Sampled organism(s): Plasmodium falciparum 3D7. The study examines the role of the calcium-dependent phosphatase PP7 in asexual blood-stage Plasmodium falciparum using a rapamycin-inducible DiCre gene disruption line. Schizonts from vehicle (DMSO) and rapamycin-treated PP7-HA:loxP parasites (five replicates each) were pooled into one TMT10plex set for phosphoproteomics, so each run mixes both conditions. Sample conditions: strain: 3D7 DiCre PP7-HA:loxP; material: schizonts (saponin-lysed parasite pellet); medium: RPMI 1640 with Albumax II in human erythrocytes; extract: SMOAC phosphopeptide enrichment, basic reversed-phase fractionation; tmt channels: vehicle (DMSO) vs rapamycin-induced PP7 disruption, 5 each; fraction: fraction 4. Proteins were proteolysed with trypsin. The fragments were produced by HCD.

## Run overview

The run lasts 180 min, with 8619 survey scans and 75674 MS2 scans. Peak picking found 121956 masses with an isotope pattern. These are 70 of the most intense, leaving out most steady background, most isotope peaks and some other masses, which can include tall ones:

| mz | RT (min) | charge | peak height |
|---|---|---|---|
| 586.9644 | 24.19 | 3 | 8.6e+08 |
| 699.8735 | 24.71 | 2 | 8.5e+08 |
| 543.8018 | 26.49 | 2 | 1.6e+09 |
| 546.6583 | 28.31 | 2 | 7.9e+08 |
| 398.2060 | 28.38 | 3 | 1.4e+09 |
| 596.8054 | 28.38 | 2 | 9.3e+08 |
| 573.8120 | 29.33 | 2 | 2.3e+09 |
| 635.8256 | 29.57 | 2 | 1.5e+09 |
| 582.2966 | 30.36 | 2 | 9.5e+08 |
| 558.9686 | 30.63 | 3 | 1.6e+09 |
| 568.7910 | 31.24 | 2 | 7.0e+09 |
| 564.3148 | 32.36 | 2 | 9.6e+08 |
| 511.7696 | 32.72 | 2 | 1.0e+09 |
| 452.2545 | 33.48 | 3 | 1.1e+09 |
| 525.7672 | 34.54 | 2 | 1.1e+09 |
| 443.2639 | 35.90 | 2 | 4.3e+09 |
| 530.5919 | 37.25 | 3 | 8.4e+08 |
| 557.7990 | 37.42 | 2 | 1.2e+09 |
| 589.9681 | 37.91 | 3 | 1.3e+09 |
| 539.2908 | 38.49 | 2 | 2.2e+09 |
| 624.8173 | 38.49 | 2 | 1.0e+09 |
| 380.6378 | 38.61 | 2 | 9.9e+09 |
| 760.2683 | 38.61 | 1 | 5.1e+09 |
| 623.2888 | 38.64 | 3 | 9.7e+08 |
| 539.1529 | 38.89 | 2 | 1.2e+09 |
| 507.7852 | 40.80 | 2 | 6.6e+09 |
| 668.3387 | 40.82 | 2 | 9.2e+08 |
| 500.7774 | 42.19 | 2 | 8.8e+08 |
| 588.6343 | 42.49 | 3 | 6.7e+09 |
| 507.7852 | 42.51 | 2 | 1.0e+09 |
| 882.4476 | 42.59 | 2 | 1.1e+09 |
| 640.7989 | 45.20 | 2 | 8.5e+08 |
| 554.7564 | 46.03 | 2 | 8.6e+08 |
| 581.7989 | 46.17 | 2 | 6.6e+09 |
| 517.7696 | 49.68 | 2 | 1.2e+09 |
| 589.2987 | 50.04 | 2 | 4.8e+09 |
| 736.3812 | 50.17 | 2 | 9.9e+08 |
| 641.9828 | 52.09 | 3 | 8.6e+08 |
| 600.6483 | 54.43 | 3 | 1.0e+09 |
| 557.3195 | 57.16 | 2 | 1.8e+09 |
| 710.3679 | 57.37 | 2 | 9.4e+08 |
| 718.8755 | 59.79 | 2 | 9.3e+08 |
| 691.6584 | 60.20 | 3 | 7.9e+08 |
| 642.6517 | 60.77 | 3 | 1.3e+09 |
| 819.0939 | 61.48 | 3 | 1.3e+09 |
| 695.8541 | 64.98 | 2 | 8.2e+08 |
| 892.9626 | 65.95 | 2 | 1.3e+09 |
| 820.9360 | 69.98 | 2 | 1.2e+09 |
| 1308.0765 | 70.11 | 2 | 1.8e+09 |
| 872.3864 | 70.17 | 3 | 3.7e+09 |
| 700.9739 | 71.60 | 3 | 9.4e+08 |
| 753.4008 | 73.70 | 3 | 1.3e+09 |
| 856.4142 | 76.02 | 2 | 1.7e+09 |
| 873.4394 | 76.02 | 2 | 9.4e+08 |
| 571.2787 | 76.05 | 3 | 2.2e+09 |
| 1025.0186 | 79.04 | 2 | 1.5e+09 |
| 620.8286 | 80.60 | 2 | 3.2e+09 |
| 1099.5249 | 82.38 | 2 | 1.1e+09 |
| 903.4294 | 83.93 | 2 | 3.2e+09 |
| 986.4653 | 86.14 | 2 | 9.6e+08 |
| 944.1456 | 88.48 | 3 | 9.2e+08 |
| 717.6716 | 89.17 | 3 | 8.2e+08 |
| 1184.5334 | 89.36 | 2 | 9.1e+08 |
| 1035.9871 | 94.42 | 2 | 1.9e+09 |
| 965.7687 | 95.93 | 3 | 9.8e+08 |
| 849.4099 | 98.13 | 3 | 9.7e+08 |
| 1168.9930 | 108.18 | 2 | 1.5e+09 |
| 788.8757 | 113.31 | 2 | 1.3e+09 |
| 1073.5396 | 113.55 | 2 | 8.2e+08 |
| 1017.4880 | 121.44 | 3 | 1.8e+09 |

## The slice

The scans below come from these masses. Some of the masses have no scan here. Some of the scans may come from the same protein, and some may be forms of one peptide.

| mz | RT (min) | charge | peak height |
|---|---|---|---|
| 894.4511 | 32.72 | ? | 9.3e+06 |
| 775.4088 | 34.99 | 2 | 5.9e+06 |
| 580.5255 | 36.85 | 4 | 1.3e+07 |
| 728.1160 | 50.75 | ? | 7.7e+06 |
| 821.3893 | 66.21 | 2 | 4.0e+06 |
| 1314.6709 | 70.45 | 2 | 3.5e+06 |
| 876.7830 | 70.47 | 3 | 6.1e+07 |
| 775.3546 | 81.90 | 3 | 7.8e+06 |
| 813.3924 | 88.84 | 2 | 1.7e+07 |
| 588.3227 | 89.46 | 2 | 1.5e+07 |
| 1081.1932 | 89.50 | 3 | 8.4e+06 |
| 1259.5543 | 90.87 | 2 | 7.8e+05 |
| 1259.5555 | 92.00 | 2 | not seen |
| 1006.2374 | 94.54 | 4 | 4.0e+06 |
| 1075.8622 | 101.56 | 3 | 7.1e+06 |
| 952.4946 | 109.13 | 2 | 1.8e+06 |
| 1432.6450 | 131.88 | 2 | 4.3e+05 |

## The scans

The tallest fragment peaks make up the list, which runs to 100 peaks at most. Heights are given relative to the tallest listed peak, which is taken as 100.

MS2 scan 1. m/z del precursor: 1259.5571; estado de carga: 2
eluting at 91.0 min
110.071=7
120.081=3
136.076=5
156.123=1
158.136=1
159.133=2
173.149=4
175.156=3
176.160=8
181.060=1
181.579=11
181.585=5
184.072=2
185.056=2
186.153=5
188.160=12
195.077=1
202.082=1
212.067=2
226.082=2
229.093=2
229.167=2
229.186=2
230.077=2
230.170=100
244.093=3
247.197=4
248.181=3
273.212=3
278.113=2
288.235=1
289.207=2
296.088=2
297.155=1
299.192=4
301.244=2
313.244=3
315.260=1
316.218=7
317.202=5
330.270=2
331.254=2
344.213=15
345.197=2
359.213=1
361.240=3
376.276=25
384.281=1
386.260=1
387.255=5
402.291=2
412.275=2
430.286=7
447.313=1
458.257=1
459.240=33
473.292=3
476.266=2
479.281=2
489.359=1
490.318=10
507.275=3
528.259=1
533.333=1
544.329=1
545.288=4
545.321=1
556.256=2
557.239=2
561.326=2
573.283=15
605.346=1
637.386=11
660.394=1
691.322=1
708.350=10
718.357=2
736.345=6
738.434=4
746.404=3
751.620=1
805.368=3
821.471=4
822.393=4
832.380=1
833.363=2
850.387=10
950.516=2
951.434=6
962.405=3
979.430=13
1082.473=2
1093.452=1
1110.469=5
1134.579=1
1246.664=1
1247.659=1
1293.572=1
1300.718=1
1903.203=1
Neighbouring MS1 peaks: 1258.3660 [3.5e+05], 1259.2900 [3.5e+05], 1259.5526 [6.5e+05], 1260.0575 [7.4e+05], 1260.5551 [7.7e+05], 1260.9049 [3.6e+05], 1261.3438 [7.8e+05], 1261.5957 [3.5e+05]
Likeliest peptide: (+229.16)-NDNYNEMLS(+79.97)NEM(+15.99)TFNK(+229.16), high, 95%
Peak identities: 376.276 (y1), 490.318 (y2), 637.386 (y3), 738.434 (y4), 344.213 (b1), 459.240 (b2), 573.283 (b3), 736.345 (b4), 850.387 (b5), 979.430 (b6), 1110.469 (b7), 473.292 (y2-NH3), 821.471 (y5-CH4SO), 950.516 (y6-CH4SO), 556.256 (b3-NH3), 832.380 (b5-H2O), 833.363 (b5-NH3), 962.405 (b6-NH3), 1093.452 (b7-NH3), 316.218 (a1), 545.288 (a3), 708.350 (a4), 822.393 (a5), 951.434 (a6), 1082.473 (a7), 120.081 (immonium F), 136.076 (immonium Y), 230.170 (whole tag)

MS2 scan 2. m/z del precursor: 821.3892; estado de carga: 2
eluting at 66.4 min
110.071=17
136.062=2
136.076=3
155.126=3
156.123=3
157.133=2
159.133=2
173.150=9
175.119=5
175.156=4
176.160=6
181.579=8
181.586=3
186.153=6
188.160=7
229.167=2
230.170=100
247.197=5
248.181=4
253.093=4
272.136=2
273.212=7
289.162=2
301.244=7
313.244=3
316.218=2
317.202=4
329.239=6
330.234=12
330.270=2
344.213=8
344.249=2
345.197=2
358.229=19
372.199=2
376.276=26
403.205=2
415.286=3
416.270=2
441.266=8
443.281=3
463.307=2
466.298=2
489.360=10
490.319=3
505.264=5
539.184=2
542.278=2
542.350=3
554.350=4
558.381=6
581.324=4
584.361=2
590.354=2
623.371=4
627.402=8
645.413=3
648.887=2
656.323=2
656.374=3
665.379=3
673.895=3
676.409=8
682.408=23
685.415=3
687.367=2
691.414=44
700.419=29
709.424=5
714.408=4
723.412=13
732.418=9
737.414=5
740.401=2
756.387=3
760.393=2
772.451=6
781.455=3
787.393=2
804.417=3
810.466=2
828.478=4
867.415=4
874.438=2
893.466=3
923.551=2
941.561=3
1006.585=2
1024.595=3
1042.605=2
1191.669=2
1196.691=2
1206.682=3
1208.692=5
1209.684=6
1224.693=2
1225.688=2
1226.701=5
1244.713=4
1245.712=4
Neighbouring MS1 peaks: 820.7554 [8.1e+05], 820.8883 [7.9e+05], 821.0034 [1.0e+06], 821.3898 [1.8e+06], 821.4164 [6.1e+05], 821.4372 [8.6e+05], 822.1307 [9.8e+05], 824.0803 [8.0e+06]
Likeliest peptide: (+229.16)-QM(+15.99)LS(+79.97)NSS(+79.97)LK(+229.16), moderate, 75% or (+229.16)-QM(+15.99)LS(+79.97)NS(+79.97)SLK(+229.16), very low, 15%
The site of the modification is ambiguous.
Peak identities, taking the likeliest candidate: 376.276 (y1), 489.360 (y2), 372.199 (y4++), 358.229 (b1), 505.264 (b2), 558.381 (y3-H3PO4), 645.413 (y4-H3PO4), 441.266 (b2-CH4SO), 554.350 (b3-CH4SO), 687.367 (b4-H3PO4), 330.234 (a1), 590.354 (a3), 230.170 (whole tag)

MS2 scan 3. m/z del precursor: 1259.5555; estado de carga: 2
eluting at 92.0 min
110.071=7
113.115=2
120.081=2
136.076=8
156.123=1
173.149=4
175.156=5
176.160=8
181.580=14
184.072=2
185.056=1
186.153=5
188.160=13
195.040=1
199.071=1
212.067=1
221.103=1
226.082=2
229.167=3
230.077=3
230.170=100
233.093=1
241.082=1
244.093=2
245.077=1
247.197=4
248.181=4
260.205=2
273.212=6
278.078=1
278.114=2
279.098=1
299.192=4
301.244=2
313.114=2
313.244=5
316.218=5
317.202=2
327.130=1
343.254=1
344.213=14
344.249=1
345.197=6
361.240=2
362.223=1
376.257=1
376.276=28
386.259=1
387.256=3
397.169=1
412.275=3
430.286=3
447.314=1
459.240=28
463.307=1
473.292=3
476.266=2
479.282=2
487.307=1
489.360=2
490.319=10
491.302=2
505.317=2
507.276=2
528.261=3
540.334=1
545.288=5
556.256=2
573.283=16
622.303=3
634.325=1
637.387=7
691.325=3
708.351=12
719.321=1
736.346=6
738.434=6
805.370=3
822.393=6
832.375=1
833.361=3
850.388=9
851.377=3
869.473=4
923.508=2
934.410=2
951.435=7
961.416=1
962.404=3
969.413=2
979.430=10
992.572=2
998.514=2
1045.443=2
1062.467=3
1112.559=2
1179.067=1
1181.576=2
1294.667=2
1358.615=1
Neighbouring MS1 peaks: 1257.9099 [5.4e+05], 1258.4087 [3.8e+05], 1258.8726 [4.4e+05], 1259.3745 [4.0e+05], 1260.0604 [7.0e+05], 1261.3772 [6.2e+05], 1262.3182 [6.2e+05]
The same precursor as scan 1. A modification may sit on another residue here, which would move the fragments between the two sites. Recurring here: that scan's b3, b4, b5, b6, y1, y2, y3 and y4.
Likeliest peptide: (+229.16)-NDNYNEM(+15.99)LS(+79.97)NEMTFNK(+229.16), very high, 99%
Peak identities: 376.276 (y1), 490.319 (y2), 637.387 (y3), 738.434 (y4), 869.473 (y5), 998.514 (y6), 1112.559 (y7), 344.213 (b1), 459.240 (b2), 573.283 (b3), 736.346 (b4), 850.388 (b5), 979.430 (b6), 473.292 (y2-NH3), 1181.576 (y8-H3PO4), 1294.667 (y9-H3PO4), 556.256 (b3-NH3), 719.321 (b4-NH3), 832.375 (b5-H2O), 833.361 (b5-NH3), 961.416 (b6-H2O), 962.404 (b6-NH3), 1062.467 (b7-CH4SO), 316.218 (a1), 545.288 (a3), 708.351 (a4), 822.393 (a5), 951.435 (a6), 120.081 (immonium F), 136.076 (immonium Y), 230.170 (whole tag)

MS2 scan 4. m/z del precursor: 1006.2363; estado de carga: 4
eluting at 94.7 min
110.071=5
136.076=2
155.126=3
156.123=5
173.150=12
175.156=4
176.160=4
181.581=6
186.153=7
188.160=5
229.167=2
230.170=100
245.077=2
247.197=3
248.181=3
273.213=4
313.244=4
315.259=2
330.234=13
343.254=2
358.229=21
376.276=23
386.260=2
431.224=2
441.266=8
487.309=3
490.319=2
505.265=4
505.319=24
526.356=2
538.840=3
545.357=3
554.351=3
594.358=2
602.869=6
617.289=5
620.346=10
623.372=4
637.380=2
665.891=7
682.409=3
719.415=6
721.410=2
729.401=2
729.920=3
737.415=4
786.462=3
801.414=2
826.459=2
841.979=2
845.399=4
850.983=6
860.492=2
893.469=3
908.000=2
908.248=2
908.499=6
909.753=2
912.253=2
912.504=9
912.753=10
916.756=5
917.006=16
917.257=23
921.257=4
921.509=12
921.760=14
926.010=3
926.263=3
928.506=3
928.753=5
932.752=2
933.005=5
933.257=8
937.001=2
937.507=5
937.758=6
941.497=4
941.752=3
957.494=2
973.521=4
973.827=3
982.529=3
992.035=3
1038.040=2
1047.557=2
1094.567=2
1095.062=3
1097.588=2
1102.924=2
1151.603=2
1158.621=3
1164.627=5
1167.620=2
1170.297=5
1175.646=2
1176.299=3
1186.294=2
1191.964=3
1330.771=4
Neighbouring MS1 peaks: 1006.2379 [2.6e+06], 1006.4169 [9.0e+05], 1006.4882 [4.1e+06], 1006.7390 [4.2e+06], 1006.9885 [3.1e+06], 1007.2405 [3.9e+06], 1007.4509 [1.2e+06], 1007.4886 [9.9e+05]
Likeliest peptide: (+229.16)-QM(+15.99)LS(+79.97)NS(+79.97)SLK(+229.16)LNEEDELQGS(+79.97)QK(+229.16)VDEK(+229.16), low, 45% or (+229.16)-QM(+15.99)LS(+79.97)NSS(+79.97)LK(+229.16)LNEEDELQGS(+79.97)QK(+229.16)VDEK(+229.16), very low, 30% or (+229.16)-QM(+15.99)LSNS(+79.97)S(+79.97)LK(+229.16)LNEEDELQGS(+79.97)QK(+229.16)VDEK(+229.16), very low, 20%
The site of the modification is ambiguous.
Peak identities, taking the likeliest candidate: 376.276 (y1), 505.319 (y2), 620.346 (y3), 719.415 (y4), 538.840 (y5++), 602.869 (y6++), 957.494 (y12++), 358.229 (b1), 505.265 (b2), 487.309 (y2-H2O), 594.358 (y6-NH3++), 637.380 (y7-H3PO4++), 1330.771 (y8-H3PO4), 665.891 (y8-H3PO4++), 729.920 (y9-H3PO4++), 786.462 (y10-H3PO4++), 850.983 (y11-H3PO4++), 908.499 (y12-H3PO4++), 1094.567 (y15-H3PO4++), 441.266 (b2-CH4SO), 554.351 (b3-CH4SO), 801.414 (b5-H3PO4), 330.234 (a1), 230.170 (whole tag), 1095.062 (y15-H3PO4++ M+1)

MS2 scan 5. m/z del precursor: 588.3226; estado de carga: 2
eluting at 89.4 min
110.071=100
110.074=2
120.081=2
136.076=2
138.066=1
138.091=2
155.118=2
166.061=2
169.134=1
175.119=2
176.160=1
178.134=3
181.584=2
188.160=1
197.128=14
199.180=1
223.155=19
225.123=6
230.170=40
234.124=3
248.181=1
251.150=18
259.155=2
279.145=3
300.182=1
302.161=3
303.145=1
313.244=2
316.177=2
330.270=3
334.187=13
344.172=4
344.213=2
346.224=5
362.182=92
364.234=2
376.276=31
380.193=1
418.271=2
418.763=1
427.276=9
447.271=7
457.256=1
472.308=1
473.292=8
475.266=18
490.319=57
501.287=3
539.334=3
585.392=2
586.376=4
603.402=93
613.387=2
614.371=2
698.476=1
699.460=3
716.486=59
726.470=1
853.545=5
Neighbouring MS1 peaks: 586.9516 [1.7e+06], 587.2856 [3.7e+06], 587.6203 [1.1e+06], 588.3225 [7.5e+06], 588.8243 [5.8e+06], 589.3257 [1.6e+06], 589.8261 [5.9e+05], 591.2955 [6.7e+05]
Likeliest peptide: (+42.01)-S(+79.97)IHLLNK(+229.16), low, 50% or (+42.01)-S(+79.97)IHILNK(+229.16), low, 50%
Mass alone cannot separate the I and L versions.
Peak identities, taking the likeliest candidate: 376.276 (y1), 490.319 (y2), 603.402 (y3), 716.486 (y4), 853.545 (y5), 427.276 (y5++), 472.308 (y2-H2O), 473.292 (y2-NH3), 585.392 (y3-H2O), 586.376 (y3-NH3), 698.476 (y4-H2O), 699.460 (y4-NH3), 418.763 (y5-NH3++), 225.123 (b2-H3PO4), 362.182 (b3-H3PO4), 475.266 (b4-H3PO4), 539.334 (p-H3PO4++), 223.155 (int(IH-CO)), 251.150 (int(IH)), 364.234 (int(IHL)), 110.071 (immonium H), 230.170 (whole tag)

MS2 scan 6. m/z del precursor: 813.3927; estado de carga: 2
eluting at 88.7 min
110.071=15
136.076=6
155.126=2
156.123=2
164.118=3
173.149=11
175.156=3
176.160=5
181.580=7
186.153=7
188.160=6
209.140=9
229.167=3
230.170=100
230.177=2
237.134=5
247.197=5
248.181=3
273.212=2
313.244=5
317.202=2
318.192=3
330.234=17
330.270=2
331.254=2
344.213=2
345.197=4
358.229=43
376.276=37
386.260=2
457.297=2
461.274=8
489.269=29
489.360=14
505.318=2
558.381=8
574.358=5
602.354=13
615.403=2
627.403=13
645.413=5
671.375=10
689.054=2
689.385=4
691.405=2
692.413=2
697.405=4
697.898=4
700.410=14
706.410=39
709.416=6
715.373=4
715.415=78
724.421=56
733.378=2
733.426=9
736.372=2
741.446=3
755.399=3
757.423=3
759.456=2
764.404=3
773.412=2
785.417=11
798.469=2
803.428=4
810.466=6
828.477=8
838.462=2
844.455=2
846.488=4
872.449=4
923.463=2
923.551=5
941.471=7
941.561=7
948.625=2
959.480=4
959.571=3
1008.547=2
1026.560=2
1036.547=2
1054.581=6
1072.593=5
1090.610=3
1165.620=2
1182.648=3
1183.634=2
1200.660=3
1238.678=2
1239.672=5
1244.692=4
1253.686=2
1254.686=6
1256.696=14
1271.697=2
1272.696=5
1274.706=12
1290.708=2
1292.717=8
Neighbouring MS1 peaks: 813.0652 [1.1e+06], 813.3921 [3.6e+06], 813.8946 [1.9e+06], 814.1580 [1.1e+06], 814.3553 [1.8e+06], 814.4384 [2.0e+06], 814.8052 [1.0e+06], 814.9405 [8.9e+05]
Likeliest peptide: (+229.16)-QMLS(+79.97)NSS(+79.97)LK(+229.16), moderate, 80% or (+229.16)-QMLSNS(+79.97)S(+79.97)LK(+229.16), very low, 20%
The site of the modification is ambiguous.
Peak identities, taking the likeliest candidate: 376.276 (y1), 489.360 (y2), 358.229 (b1), 489.269 (b2), 602.354 (b3), 558.381 (y3-H3PO4), 645.413 (y4-H3PO4), 759.456 (y5-H3PO4), 671.375 (b4-H3PO4), 785.417 (b5-H3PO4), 872.449 (b6-H3PO4), 330.234 (a1), 461.274 (a2), 574.358 (a3), 764.404 (p-H3PO4++), 230.170 (whole tag)

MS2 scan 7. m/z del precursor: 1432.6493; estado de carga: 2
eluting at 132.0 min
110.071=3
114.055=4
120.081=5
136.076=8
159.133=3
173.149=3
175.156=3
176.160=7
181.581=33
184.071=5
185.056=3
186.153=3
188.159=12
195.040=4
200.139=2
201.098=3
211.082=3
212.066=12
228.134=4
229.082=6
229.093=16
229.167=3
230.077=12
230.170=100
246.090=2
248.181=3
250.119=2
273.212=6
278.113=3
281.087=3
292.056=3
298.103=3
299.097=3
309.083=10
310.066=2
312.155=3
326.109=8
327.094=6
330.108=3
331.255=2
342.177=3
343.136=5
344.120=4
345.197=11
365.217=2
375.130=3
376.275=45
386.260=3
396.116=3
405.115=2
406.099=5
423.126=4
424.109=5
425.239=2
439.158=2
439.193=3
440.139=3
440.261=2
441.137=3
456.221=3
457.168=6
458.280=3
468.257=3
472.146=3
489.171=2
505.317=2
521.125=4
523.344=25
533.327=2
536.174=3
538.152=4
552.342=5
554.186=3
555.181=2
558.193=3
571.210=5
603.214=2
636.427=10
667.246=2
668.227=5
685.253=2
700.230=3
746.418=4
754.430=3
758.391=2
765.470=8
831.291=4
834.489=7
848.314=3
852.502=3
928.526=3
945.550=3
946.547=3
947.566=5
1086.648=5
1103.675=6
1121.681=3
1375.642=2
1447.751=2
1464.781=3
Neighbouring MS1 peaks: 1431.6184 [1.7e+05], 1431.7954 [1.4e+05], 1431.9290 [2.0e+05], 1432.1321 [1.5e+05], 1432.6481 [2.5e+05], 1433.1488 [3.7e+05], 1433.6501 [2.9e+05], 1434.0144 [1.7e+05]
Likeliest peptide: (+42.01)-ADNNNNYNNNINMDRLS(+79.97)EIFK(+229.16), very high, 98%
Peak identities: 376.275 (y1), 523.344 (y2), 636.427 (y3), 765.470 (y4), 114.055 (b1), 229.082 (b2), 457.168 (b4), 571.210 (b5), 685.253 (b6), 848.314 (b7), 834.489 (y5-H3PO4), 1103.675 (y7-H3PO4), 439.158 (b4-H2O), 440.139 (b4-NH3), 554.186 (b5-NH3), 667.246 (b6-H2O), 668.227 (b6-NH3), 831.291 (b7-NH3), 342.177 (int(NNI)), 343.136 (int(NNN)), 344.120 (int(DNN)), 456.221 (int(NNNI)), 120.081 (immonium F), 136.076 (immonium Y), 230.170 (whole tag)

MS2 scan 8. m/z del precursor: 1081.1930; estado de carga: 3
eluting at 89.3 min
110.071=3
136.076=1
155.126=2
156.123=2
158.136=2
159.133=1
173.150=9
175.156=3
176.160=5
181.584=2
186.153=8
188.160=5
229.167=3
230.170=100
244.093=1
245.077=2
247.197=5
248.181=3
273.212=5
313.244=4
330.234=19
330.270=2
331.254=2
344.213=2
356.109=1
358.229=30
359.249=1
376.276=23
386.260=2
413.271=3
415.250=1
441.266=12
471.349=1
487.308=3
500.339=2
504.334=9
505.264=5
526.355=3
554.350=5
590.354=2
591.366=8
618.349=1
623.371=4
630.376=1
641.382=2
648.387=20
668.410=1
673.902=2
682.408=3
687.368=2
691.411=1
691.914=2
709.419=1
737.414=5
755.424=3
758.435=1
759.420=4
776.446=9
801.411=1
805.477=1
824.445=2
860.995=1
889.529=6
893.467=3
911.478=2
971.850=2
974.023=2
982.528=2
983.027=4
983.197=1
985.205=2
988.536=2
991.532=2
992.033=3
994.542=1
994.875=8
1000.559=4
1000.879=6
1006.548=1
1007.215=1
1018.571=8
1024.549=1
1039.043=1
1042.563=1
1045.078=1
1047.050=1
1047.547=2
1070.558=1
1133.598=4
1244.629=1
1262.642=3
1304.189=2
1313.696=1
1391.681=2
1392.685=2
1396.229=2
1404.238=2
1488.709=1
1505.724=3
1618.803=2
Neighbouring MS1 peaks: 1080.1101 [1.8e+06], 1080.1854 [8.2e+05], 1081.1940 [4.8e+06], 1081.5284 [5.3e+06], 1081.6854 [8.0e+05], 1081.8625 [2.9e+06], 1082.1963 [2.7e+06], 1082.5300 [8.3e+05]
Likeliest peptide: (+229.16)-QM(+15.99)LS(+79.97)NS(+79.97)SLK(+229.16)LNEEDELQGSQK(+229.16), low, 50% or (+229.16)-QM(+15.99)LS(+79.97)NSS(+79.97)LK(+229.16)LNEEDELQGSQK(+229.16), low, 40% or (+229.16)-QM(+15.99)LSNS(+79.97)S(+79.97)LK(+229.16)LNEEDELQGSQK(+229.16), very low, 10%
The site of the modification is ambiguous.
Peak identities, taking the likeliest candidate: 376.276 (y1), 504.334 (y2), 591.366 (y3), 648.387 (y4), 776.446 (y5), 889.529 (y6), 1018.571 (y7), 1133.598 (y8), 1262.642 (y9), 1391.681 (y10), 1505.724 (y11), 1618.803 (y12), 988.536 (y13++), 1045.078 (y14++), 358.229 (b1), 505.264 (b2), 618.349 (b3), 359.249 (y1-NH3), 487.308 (y2-NH3), 630.376 (y4-H2O), 758.435 (y5-H2O), 759.420 (y5-NH3), 1000.559 (y7-H2O), 1244.629 (y9-H2O), 1488.709 (y11-NH3), 441.266 (b2-CH4SO), 554.350 (b3-CH4SO), 687.368 (b4-H3PO4), 801.411 (b5-H3PO4), 330.234 (a1), 590.354 (a3), 230.170 (whole tag), 1392.685 (y10 M+1)

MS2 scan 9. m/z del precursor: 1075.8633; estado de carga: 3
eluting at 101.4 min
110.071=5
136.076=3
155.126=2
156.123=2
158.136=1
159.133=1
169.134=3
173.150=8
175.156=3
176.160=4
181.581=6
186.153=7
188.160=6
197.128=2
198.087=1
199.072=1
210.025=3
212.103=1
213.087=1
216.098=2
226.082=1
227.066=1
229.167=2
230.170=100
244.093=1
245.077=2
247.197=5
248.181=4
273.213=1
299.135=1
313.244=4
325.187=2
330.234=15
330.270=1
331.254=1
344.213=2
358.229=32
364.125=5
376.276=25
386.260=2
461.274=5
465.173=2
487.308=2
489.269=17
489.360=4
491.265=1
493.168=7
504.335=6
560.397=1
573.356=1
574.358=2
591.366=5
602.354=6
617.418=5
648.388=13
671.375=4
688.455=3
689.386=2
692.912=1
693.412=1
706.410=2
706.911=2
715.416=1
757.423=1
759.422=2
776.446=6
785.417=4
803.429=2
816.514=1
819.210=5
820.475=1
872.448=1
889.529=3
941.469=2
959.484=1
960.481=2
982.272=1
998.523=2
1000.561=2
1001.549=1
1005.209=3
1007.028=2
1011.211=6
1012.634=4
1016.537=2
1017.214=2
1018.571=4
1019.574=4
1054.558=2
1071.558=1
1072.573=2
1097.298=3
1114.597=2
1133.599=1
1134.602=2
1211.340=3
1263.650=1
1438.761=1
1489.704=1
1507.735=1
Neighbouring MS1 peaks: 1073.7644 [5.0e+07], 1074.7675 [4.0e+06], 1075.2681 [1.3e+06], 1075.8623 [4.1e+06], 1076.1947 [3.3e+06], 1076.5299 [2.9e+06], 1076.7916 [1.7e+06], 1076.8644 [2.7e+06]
Likeliest peptide: (+229.16)-QMLSNS(+79.97)S(+79.97)LK(+229.16)LNEEDELQGSQK(+229.16), very high, 98%
Peak identities: 376.276 (y1), 504.335 (y2), 591.366 (y3), 648.388 (y4), 776.446 (y5), 889.529 (y6), 1018.571 (y7), 1133.599 (y8), 358.229 (b1), 489.269 (b2), 602.354 (b3), 689.386 (b4), 803.429 (b5), 487.308 (y2-NH3), 573.356 (y3-H2O), 759.422 (y5-NH3), 1000.561 (y7-H2O), 1001.549 (y7-NH3), 671.375 (b4-H2O), 785.417 (b5-H2O), 872.448 (b6-H3PO4), 330.234 (a1), 461.274 (a2), 574.358 (a3), 230.170 (whole tag), 1019.574 (y7 M+1), 1134.602 (y8 M+1)

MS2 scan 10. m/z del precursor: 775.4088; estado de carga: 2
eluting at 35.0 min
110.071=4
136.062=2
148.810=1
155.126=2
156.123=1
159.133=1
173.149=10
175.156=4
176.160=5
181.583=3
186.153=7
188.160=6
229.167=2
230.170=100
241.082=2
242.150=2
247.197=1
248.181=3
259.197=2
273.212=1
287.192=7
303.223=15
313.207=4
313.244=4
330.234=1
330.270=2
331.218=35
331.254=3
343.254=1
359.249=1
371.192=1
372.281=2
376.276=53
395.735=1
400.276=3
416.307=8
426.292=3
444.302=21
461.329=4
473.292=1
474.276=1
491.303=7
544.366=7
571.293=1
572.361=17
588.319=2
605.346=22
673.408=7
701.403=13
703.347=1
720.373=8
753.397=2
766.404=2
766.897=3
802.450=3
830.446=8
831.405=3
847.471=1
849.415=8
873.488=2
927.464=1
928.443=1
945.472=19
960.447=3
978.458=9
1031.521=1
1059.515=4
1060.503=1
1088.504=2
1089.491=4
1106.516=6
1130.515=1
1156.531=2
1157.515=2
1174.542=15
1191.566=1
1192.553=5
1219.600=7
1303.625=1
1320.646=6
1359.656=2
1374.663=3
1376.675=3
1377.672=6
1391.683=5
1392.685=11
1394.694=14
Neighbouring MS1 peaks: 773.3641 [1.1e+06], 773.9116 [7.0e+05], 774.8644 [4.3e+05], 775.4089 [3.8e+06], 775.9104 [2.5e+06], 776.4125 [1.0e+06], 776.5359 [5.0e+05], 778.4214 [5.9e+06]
Likeliest peptide: (+229.16)-TLQEEDNDK(+229.16), very high, 99%
Peak identities: 376.276 (y1), 491.303 (y2), 605.346 (y3), 720.373 (y4), 849.415 (y5), 978.458 (y6), 1106.516 (y7), 1219.600 (y8), 331.218 (b1), 444.302 (b2), 572.361 (b3), 701.403 (b4), 830.446 (b5), 945.472 (b6), 1059.515 (b7), 1174.542 (b8), 359.249 (y1-NH3), 473.292 (y2-H2O), 474.276 (y2-NH3), 588.319 (y3-NH3), 703.347 (y4-NH3), 831.405 (y5-H2O), 960.447 (y6-H2O), 1088.504 (y7-H2O), 1089.491 (y7-NH3), 426.292 (b2-H2O), 927.464 (b6-H2O), 928.443 (b6-NH3), 1156.531 (b8-H2O), 1157.515 (b8-NH3), 303.223 (a1), 416.307 (a2), 544.366 (a3), 673.408 (a4), 802.450 (a5), 1031.521 (a7), 766.404 (p-H2O++), 766.897 (p-NH3++), 242.150 (int(LQ)), 371.192 (int(LQE)), 230.170 (whole tag)

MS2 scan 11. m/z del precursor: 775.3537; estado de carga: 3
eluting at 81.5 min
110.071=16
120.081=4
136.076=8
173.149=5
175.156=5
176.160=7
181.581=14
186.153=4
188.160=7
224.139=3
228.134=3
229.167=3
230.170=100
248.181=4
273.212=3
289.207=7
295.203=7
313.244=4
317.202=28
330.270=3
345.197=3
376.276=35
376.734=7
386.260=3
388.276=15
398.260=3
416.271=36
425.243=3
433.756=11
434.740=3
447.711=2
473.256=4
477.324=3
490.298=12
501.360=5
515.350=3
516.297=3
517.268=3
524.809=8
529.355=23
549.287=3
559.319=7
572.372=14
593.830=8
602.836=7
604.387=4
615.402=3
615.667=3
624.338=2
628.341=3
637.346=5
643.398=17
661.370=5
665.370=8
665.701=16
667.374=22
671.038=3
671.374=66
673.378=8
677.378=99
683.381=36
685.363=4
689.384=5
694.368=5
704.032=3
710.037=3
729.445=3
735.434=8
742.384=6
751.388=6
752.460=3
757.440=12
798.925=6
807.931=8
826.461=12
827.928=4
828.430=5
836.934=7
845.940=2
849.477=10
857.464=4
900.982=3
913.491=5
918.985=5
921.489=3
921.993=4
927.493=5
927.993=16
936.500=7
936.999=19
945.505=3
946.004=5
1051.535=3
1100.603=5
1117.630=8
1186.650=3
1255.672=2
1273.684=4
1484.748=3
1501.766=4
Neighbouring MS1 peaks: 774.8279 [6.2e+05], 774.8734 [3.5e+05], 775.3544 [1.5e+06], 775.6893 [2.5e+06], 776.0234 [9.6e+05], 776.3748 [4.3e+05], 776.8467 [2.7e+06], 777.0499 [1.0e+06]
Likeliest peptide: (+229.16)-SVINNS(+79.97)SS(+79.97)S(+79.97)INYGRK(+229.16), moderate, 70% or (+229.16)-SVINNSS(+79.97)S(+79.97)S(+79.97)INYGRK(+229.16), very low, 20% or (+229.16)-SVINNS(+79.97)S(+79.97)SS(+79.97)INYGRK(+229.16), very low, 5%
The site of the modification is ambiguous.
Peak identities, taking the likeliest candidate: 376.276 (y1), 295.203 (y3++), 752.460 (y4), 376.734 (y4++), 433.756 (y5++), 490.298 (y6++), 317.202 (b1), 416.271 (b2), 529.355 (b3), 643.398 (b4), 757.440 (b5), 515.350 (y2-NH3), 572.372 (y3-NH3), 735.434 (y4-NH3), 849.477 (y5-NH3), 425.243 (y5-NH3++), 524.809 (y7-H3PO4++), 398.260 (b2-H2O), 826.461 (b6-H3PO4), 913.491 (b7-H3PO4), 289.207 (a1), 388.276 (a2), 501.360 (a3), 615.402 (a4), 729.445 (a5), 136.076 (immonium Y), 230.170 (whole tag)

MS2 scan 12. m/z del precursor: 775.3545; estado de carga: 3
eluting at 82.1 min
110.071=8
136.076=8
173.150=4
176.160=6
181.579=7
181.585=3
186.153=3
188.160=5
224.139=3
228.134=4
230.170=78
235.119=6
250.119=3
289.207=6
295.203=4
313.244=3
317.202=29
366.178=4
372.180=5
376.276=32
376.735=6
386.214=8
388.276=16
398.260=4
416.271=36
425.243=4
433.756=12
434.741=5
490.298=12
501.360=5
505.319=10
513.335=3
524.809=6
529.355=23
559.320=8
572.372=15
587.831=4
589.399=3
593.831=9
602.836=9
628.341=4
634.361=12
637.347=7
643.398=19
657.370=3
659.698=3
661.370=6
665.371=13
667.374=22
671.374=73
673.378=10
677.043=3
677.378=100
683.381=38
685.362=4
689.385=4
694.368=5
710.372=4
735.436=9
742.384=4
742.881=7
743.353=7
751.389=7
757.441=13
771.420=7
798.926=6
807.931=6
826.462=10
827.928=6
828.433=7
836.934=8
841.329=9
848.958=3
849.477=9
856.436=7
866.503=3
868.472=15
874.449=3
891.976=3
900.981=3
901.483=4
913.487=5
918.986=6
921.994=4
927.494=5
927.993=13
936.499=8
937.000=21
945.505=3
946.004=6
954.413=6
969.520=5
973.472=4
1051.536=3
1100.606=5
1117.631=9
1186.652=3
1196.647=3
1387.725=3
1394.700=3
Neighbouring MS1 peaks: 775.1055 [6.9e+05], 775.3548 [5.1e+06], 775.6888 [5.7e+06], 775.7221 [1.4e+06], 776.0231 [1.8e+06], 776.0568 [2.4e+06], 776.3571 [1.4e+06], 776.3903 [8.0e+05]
Likeliest peptide: (+229.16)-SVINNS(+79.97)SS(+79.97)S(+79.97)INYGRK(+229.16), low, 55% or (+229.16)-SVINNSS(+79.97)S(+79.97)S(+79.97)INYGRK(+229.16), very low, 30% or (+229.16)-SVINNS(+79.97)S(+79.97)SS(+79.97)INYGRK(+229.16), very low, 10%
The site of the modification is ambiguous.
Peak identities, taking the likeliest candidate: 376.276 (y1), 589.399 (y3), 295.203 (y3++), 376.735 (y4++), 866.503 (y5), 433.756 (y5++), 490.298 (y6++), 841.329 (y11++), 317.202 (b1), 416.271 (b2), 529.355 (b3), 643.398 (b4), 757.441 (b5), 572.372 (y3-NH3), 735.436 (y4-NH3), 849.477 (y5-NH3), 425.243 (y5-NH3++), 524.809 (y7-H3PO4++), 398.260 (b2-H2O), 826.462 (b6-H3PO4), 913.487 (b7-H3PO4), 289.207 (a1), 388.276 (a2), 501.360 (a3), 136.076 (immonium Y), 230.170 (whole tag)

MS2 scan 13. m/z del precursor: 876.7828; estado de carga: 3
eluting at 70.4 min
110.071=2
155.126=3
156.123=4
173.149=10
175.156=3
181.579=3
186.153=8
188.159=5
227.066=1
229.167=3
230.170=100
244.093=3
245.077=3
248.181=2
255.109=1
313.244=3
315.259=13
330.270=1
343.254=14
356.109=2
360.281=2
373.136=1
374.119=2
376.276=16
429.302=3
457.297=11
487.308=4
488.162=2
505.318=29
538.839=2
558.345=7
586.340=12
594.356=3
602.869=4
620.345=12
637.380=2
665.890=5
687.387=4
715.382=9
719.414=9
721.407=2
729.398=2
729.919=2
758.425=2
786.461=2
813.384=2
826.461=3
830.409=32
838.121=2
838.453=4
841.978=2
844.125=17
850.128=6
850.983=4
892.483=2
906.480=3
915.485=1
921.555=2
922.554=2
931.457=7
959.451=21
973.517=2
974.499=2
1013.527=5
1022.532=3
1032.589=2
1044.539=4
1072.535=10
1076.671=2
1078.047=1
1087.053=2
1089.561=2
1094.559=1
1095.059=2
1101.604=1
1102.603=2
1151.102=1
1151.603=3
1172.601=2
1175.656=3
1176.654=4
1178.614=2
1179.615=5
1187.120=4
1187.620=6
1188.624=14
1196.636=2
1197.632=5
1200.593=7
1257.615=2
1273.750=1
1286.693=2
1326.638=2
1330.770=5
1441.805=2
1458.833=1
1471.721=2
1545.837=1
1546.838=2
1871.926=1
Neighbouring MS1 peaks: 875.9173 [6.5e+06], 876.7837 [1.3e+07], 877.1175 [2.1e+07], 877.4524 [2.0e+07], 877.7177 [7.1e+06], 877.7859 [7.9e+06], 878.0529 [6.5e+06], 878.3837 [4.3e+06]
Likeliest peptide: (+229.16)-LNEEDELQGS(+79.97)QK(+229.16)VDEK(+229.16), very high, 99%
Peak identities: 376.276 (y1), 505.318 (y2), 620.345 (y3), 719.414 (y4), 1076.671 (y5), 538.839 (y5++), 602.869 (y6++), 343.254 (b1), 457.297 (b2), 586.340 (b3), 715.382 (b4), 830.409 (b5), 959.451 (b6), 1072.535 (b7), 1200.593 (b8), 1257.615 (b9), 487.308 (y2-H2O), 594.356 (y6-NH3++), 1273.750 (y7-H3PO4), 637.380 (y7-H3PO4++), 1330.770 (y8-H3PO4), 665.890 (y8-H3PO4++), 1458.833 (y9-H3PO4), 729.919 (y9-H3PO4++), 786.461 (y10-H3PO4++), 850.983 (y11-H3PO4++), 1094.559 (y15-H3PO4++), 813.384 (b5-NH3), 1326.638 (b10-H3PO4), 906.480 (b12-H3PO4++), 1013.527 (b14-H3PO4++), 1078.047 (b15-H3PO4++), 315.259 (a1), 429.302 (a2), 558.345 (a3), 687.387 (a4), 931.457 (a6), 1044.539 (a7), 1172.601 (a8), 844.125 (p-H3PO4+++), 227.066 (int(ED-H2O)), 244.093 (int(NE)), 245.077 (int(ED)), 356.109 (int(EED-H2O)), 373.136 (int(NEE)), 374.119 (int(EED)), 488.162 (int(NEED)), 230.170 (whole tag), 1095.059 (y15-H3PO4++ M+1)

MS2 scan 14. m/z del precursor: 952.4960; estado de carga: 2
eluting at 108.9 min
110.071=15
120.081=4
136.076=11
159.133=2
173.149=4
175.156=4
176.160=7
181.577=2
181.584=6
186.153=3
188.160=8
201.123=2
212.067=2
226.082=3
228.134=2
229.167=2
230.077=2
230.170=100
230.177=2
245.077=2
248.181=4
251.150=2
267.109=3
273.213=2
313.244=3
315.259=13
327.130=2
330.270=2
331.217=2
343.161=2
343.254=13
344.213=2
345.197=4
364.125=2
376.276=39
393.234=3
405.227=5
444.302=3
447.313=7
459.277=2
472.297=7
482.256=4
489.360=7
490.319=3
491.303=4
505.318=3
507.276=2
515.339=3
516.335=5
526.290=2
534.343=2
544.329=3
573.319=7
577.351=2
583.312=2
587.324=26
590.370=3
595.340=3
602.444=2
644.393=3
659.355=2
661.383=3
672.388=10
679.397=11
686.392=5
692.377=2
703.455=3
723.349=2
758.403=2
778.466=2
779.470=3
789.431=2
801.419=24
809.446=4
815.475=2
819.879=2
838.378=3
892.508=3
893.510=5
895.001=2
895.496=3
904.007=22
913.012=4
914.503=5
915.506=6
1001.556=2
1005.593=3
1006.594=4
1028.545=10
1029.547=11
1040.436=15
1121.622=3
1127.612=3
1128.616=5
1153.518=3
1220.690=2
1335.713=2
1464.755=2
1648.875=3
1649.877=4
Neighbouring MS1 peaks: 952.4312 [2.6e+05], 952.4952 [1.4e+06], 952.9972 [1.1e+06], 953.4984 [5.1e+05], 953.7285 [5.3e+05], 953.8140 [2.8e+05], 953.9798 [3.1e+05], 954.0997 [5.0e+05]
Likeliest peptide: (+229.16)-IEDVDINVYS(+79.97)AK(+229.16), very high, 99%
Peak identities: 376.276 (y1), 447.313 (y2), 343.254 (b1), 472.297 (b2), 587.324 (b3), 686.392 (b4), 801.419 (b5), 914.503 (b6), 1028.545 (b7), 1127.612 (b8), 516.335 (y3-H3PO4), 679.397 (y4-H3PO4), 778.466 (y5-H3PO4), 892.508 (y6-H3PO4), 1005.593 (y7-H3PO4), 315.259 (a1), 444.302 (a2), 343.161 (int(DIN)), 136.076 (immonium Y), 230.170 (whole tag), 1029.547 (b7 M+1)

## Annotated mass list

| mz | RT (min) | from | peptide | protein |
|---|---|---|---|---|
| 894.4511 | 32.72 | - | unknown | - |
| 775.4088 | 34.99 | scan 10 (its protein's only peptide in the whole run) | (+229.16)-TLQEEDNDK(+229.16) | 60S ribosomal protein L5, putative (Q8ILL3) (rests on one peptide) |
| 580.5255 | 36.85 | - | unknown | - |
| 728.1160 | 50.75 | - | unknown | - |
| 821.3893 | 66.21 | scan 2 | (+229.16)-QM(+15.99)LS(+79.97)NSS(+79.97)LK(+229.16) (site uncertain) | Eukaryotic translation initiation factor 5B (C6KSR8) |
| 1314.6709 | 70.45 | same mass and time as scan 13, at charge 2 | (+229.16)-LNEEDELQGS(+79.97)QK(+229.16)VDEK(+229.16) | Eukaryotic translation initiation factor 5B (C6KSR8) |
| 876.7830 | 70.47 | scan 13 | (+229.16)-LNEEDELQGS(+79.97)QK(+229.16)VDEK(+229.16) | Eukaryotic translation initiation factor 5B (C6KSR8) |
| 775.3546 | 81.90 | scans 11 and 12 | (+229.16)-SVINNS(+79.97)SS(+79.97)S(+79.97)INYGRK(+229.16) (site uncertain) | Eukaryotic translation initiation factor 5B (C6KSR8) |
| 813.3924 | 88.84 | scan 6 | (+229.16)-QMLS(+79.97)NSS(+79.97)LK(+229.16) (site uncertain) | Eukaryotic translation initiation factor 5B (C6KSR8) |
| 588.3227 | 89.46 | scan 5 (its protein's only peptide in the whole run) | (+42.01)-S(+79.97)IHLLNK(+229.16) (I or L uncertain) | ABC transporter B family member 5, putative (A0A5K1K993) (rests on one peptide) |
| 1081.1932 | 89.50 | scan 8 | (+229.16)-QM(+15.99)LS(+79.97)NS(+79.97)SLK(+229.16)LNEEDELQGSQK(+229.16) (site uncertain) | Eukaryotic translation initiation factor 5B (C6KSR8) |
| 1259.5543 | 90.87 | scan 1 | (+229.16)-NDNYNEMLS(+79.97)NEM(+15.99)TFNK(+229.16) | Uncharacterized protein (A0A5K1K9A9) |
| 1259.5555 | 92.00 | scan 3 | (+229.16)-NDNYNEM(+15.99)LS(+79.97)NEMTFNK(+229.16) | Uncharacterized protein (A0A5K1K9A9) |
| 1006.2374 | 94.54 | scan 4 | (+229.16)-QM(+15.99)LS(+79.97)NS(+79.97)SLK(+229.16)LNEEDELQGS(+79.97)QK(+229.16)VDEK(+229.16) (site uncertain) | Eukaryotic translation initiation factor 5B (C6KSR8) |
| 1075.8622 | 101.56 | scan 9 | (+229.16)-QMLSNS(+79.97)S(+79.97)LK(+229.16)LNEEDELQGSQK(+229.16) | Eukaryotic translation initiation factor 5B (C6KSR8) |
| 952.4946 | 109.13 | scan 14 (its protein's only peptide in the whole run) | (+229.16)-IEDVDINVYS(+79.97)AK(+229.16) | SNARE protein, putative (Q8IKY7) (rests on one peptide) |
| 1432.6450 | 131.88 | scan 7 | (+42.01)-ADNNNNYNNNINMDRLS(+79.97)EIFK(+229.16) | Uncharacterized protein (A0A5K1K9A9) |

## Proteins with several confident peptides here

- Scans 1, 3 and 7: 2 peptides of Uncharacterized protein (PF3D7_1358400, A0A5K1K9A9). These scans cover residues 2-22 and 56-71 of its 139 residues.
- Scans 2, 4, 6, 8, 9, 11, 12 and 13: 5 peptides of Eukaryotic translation initiation factor 5B (PF3D7_0607000, C6KSR8). These scans cover residues 278-302 and 347-361 of its 977 residues.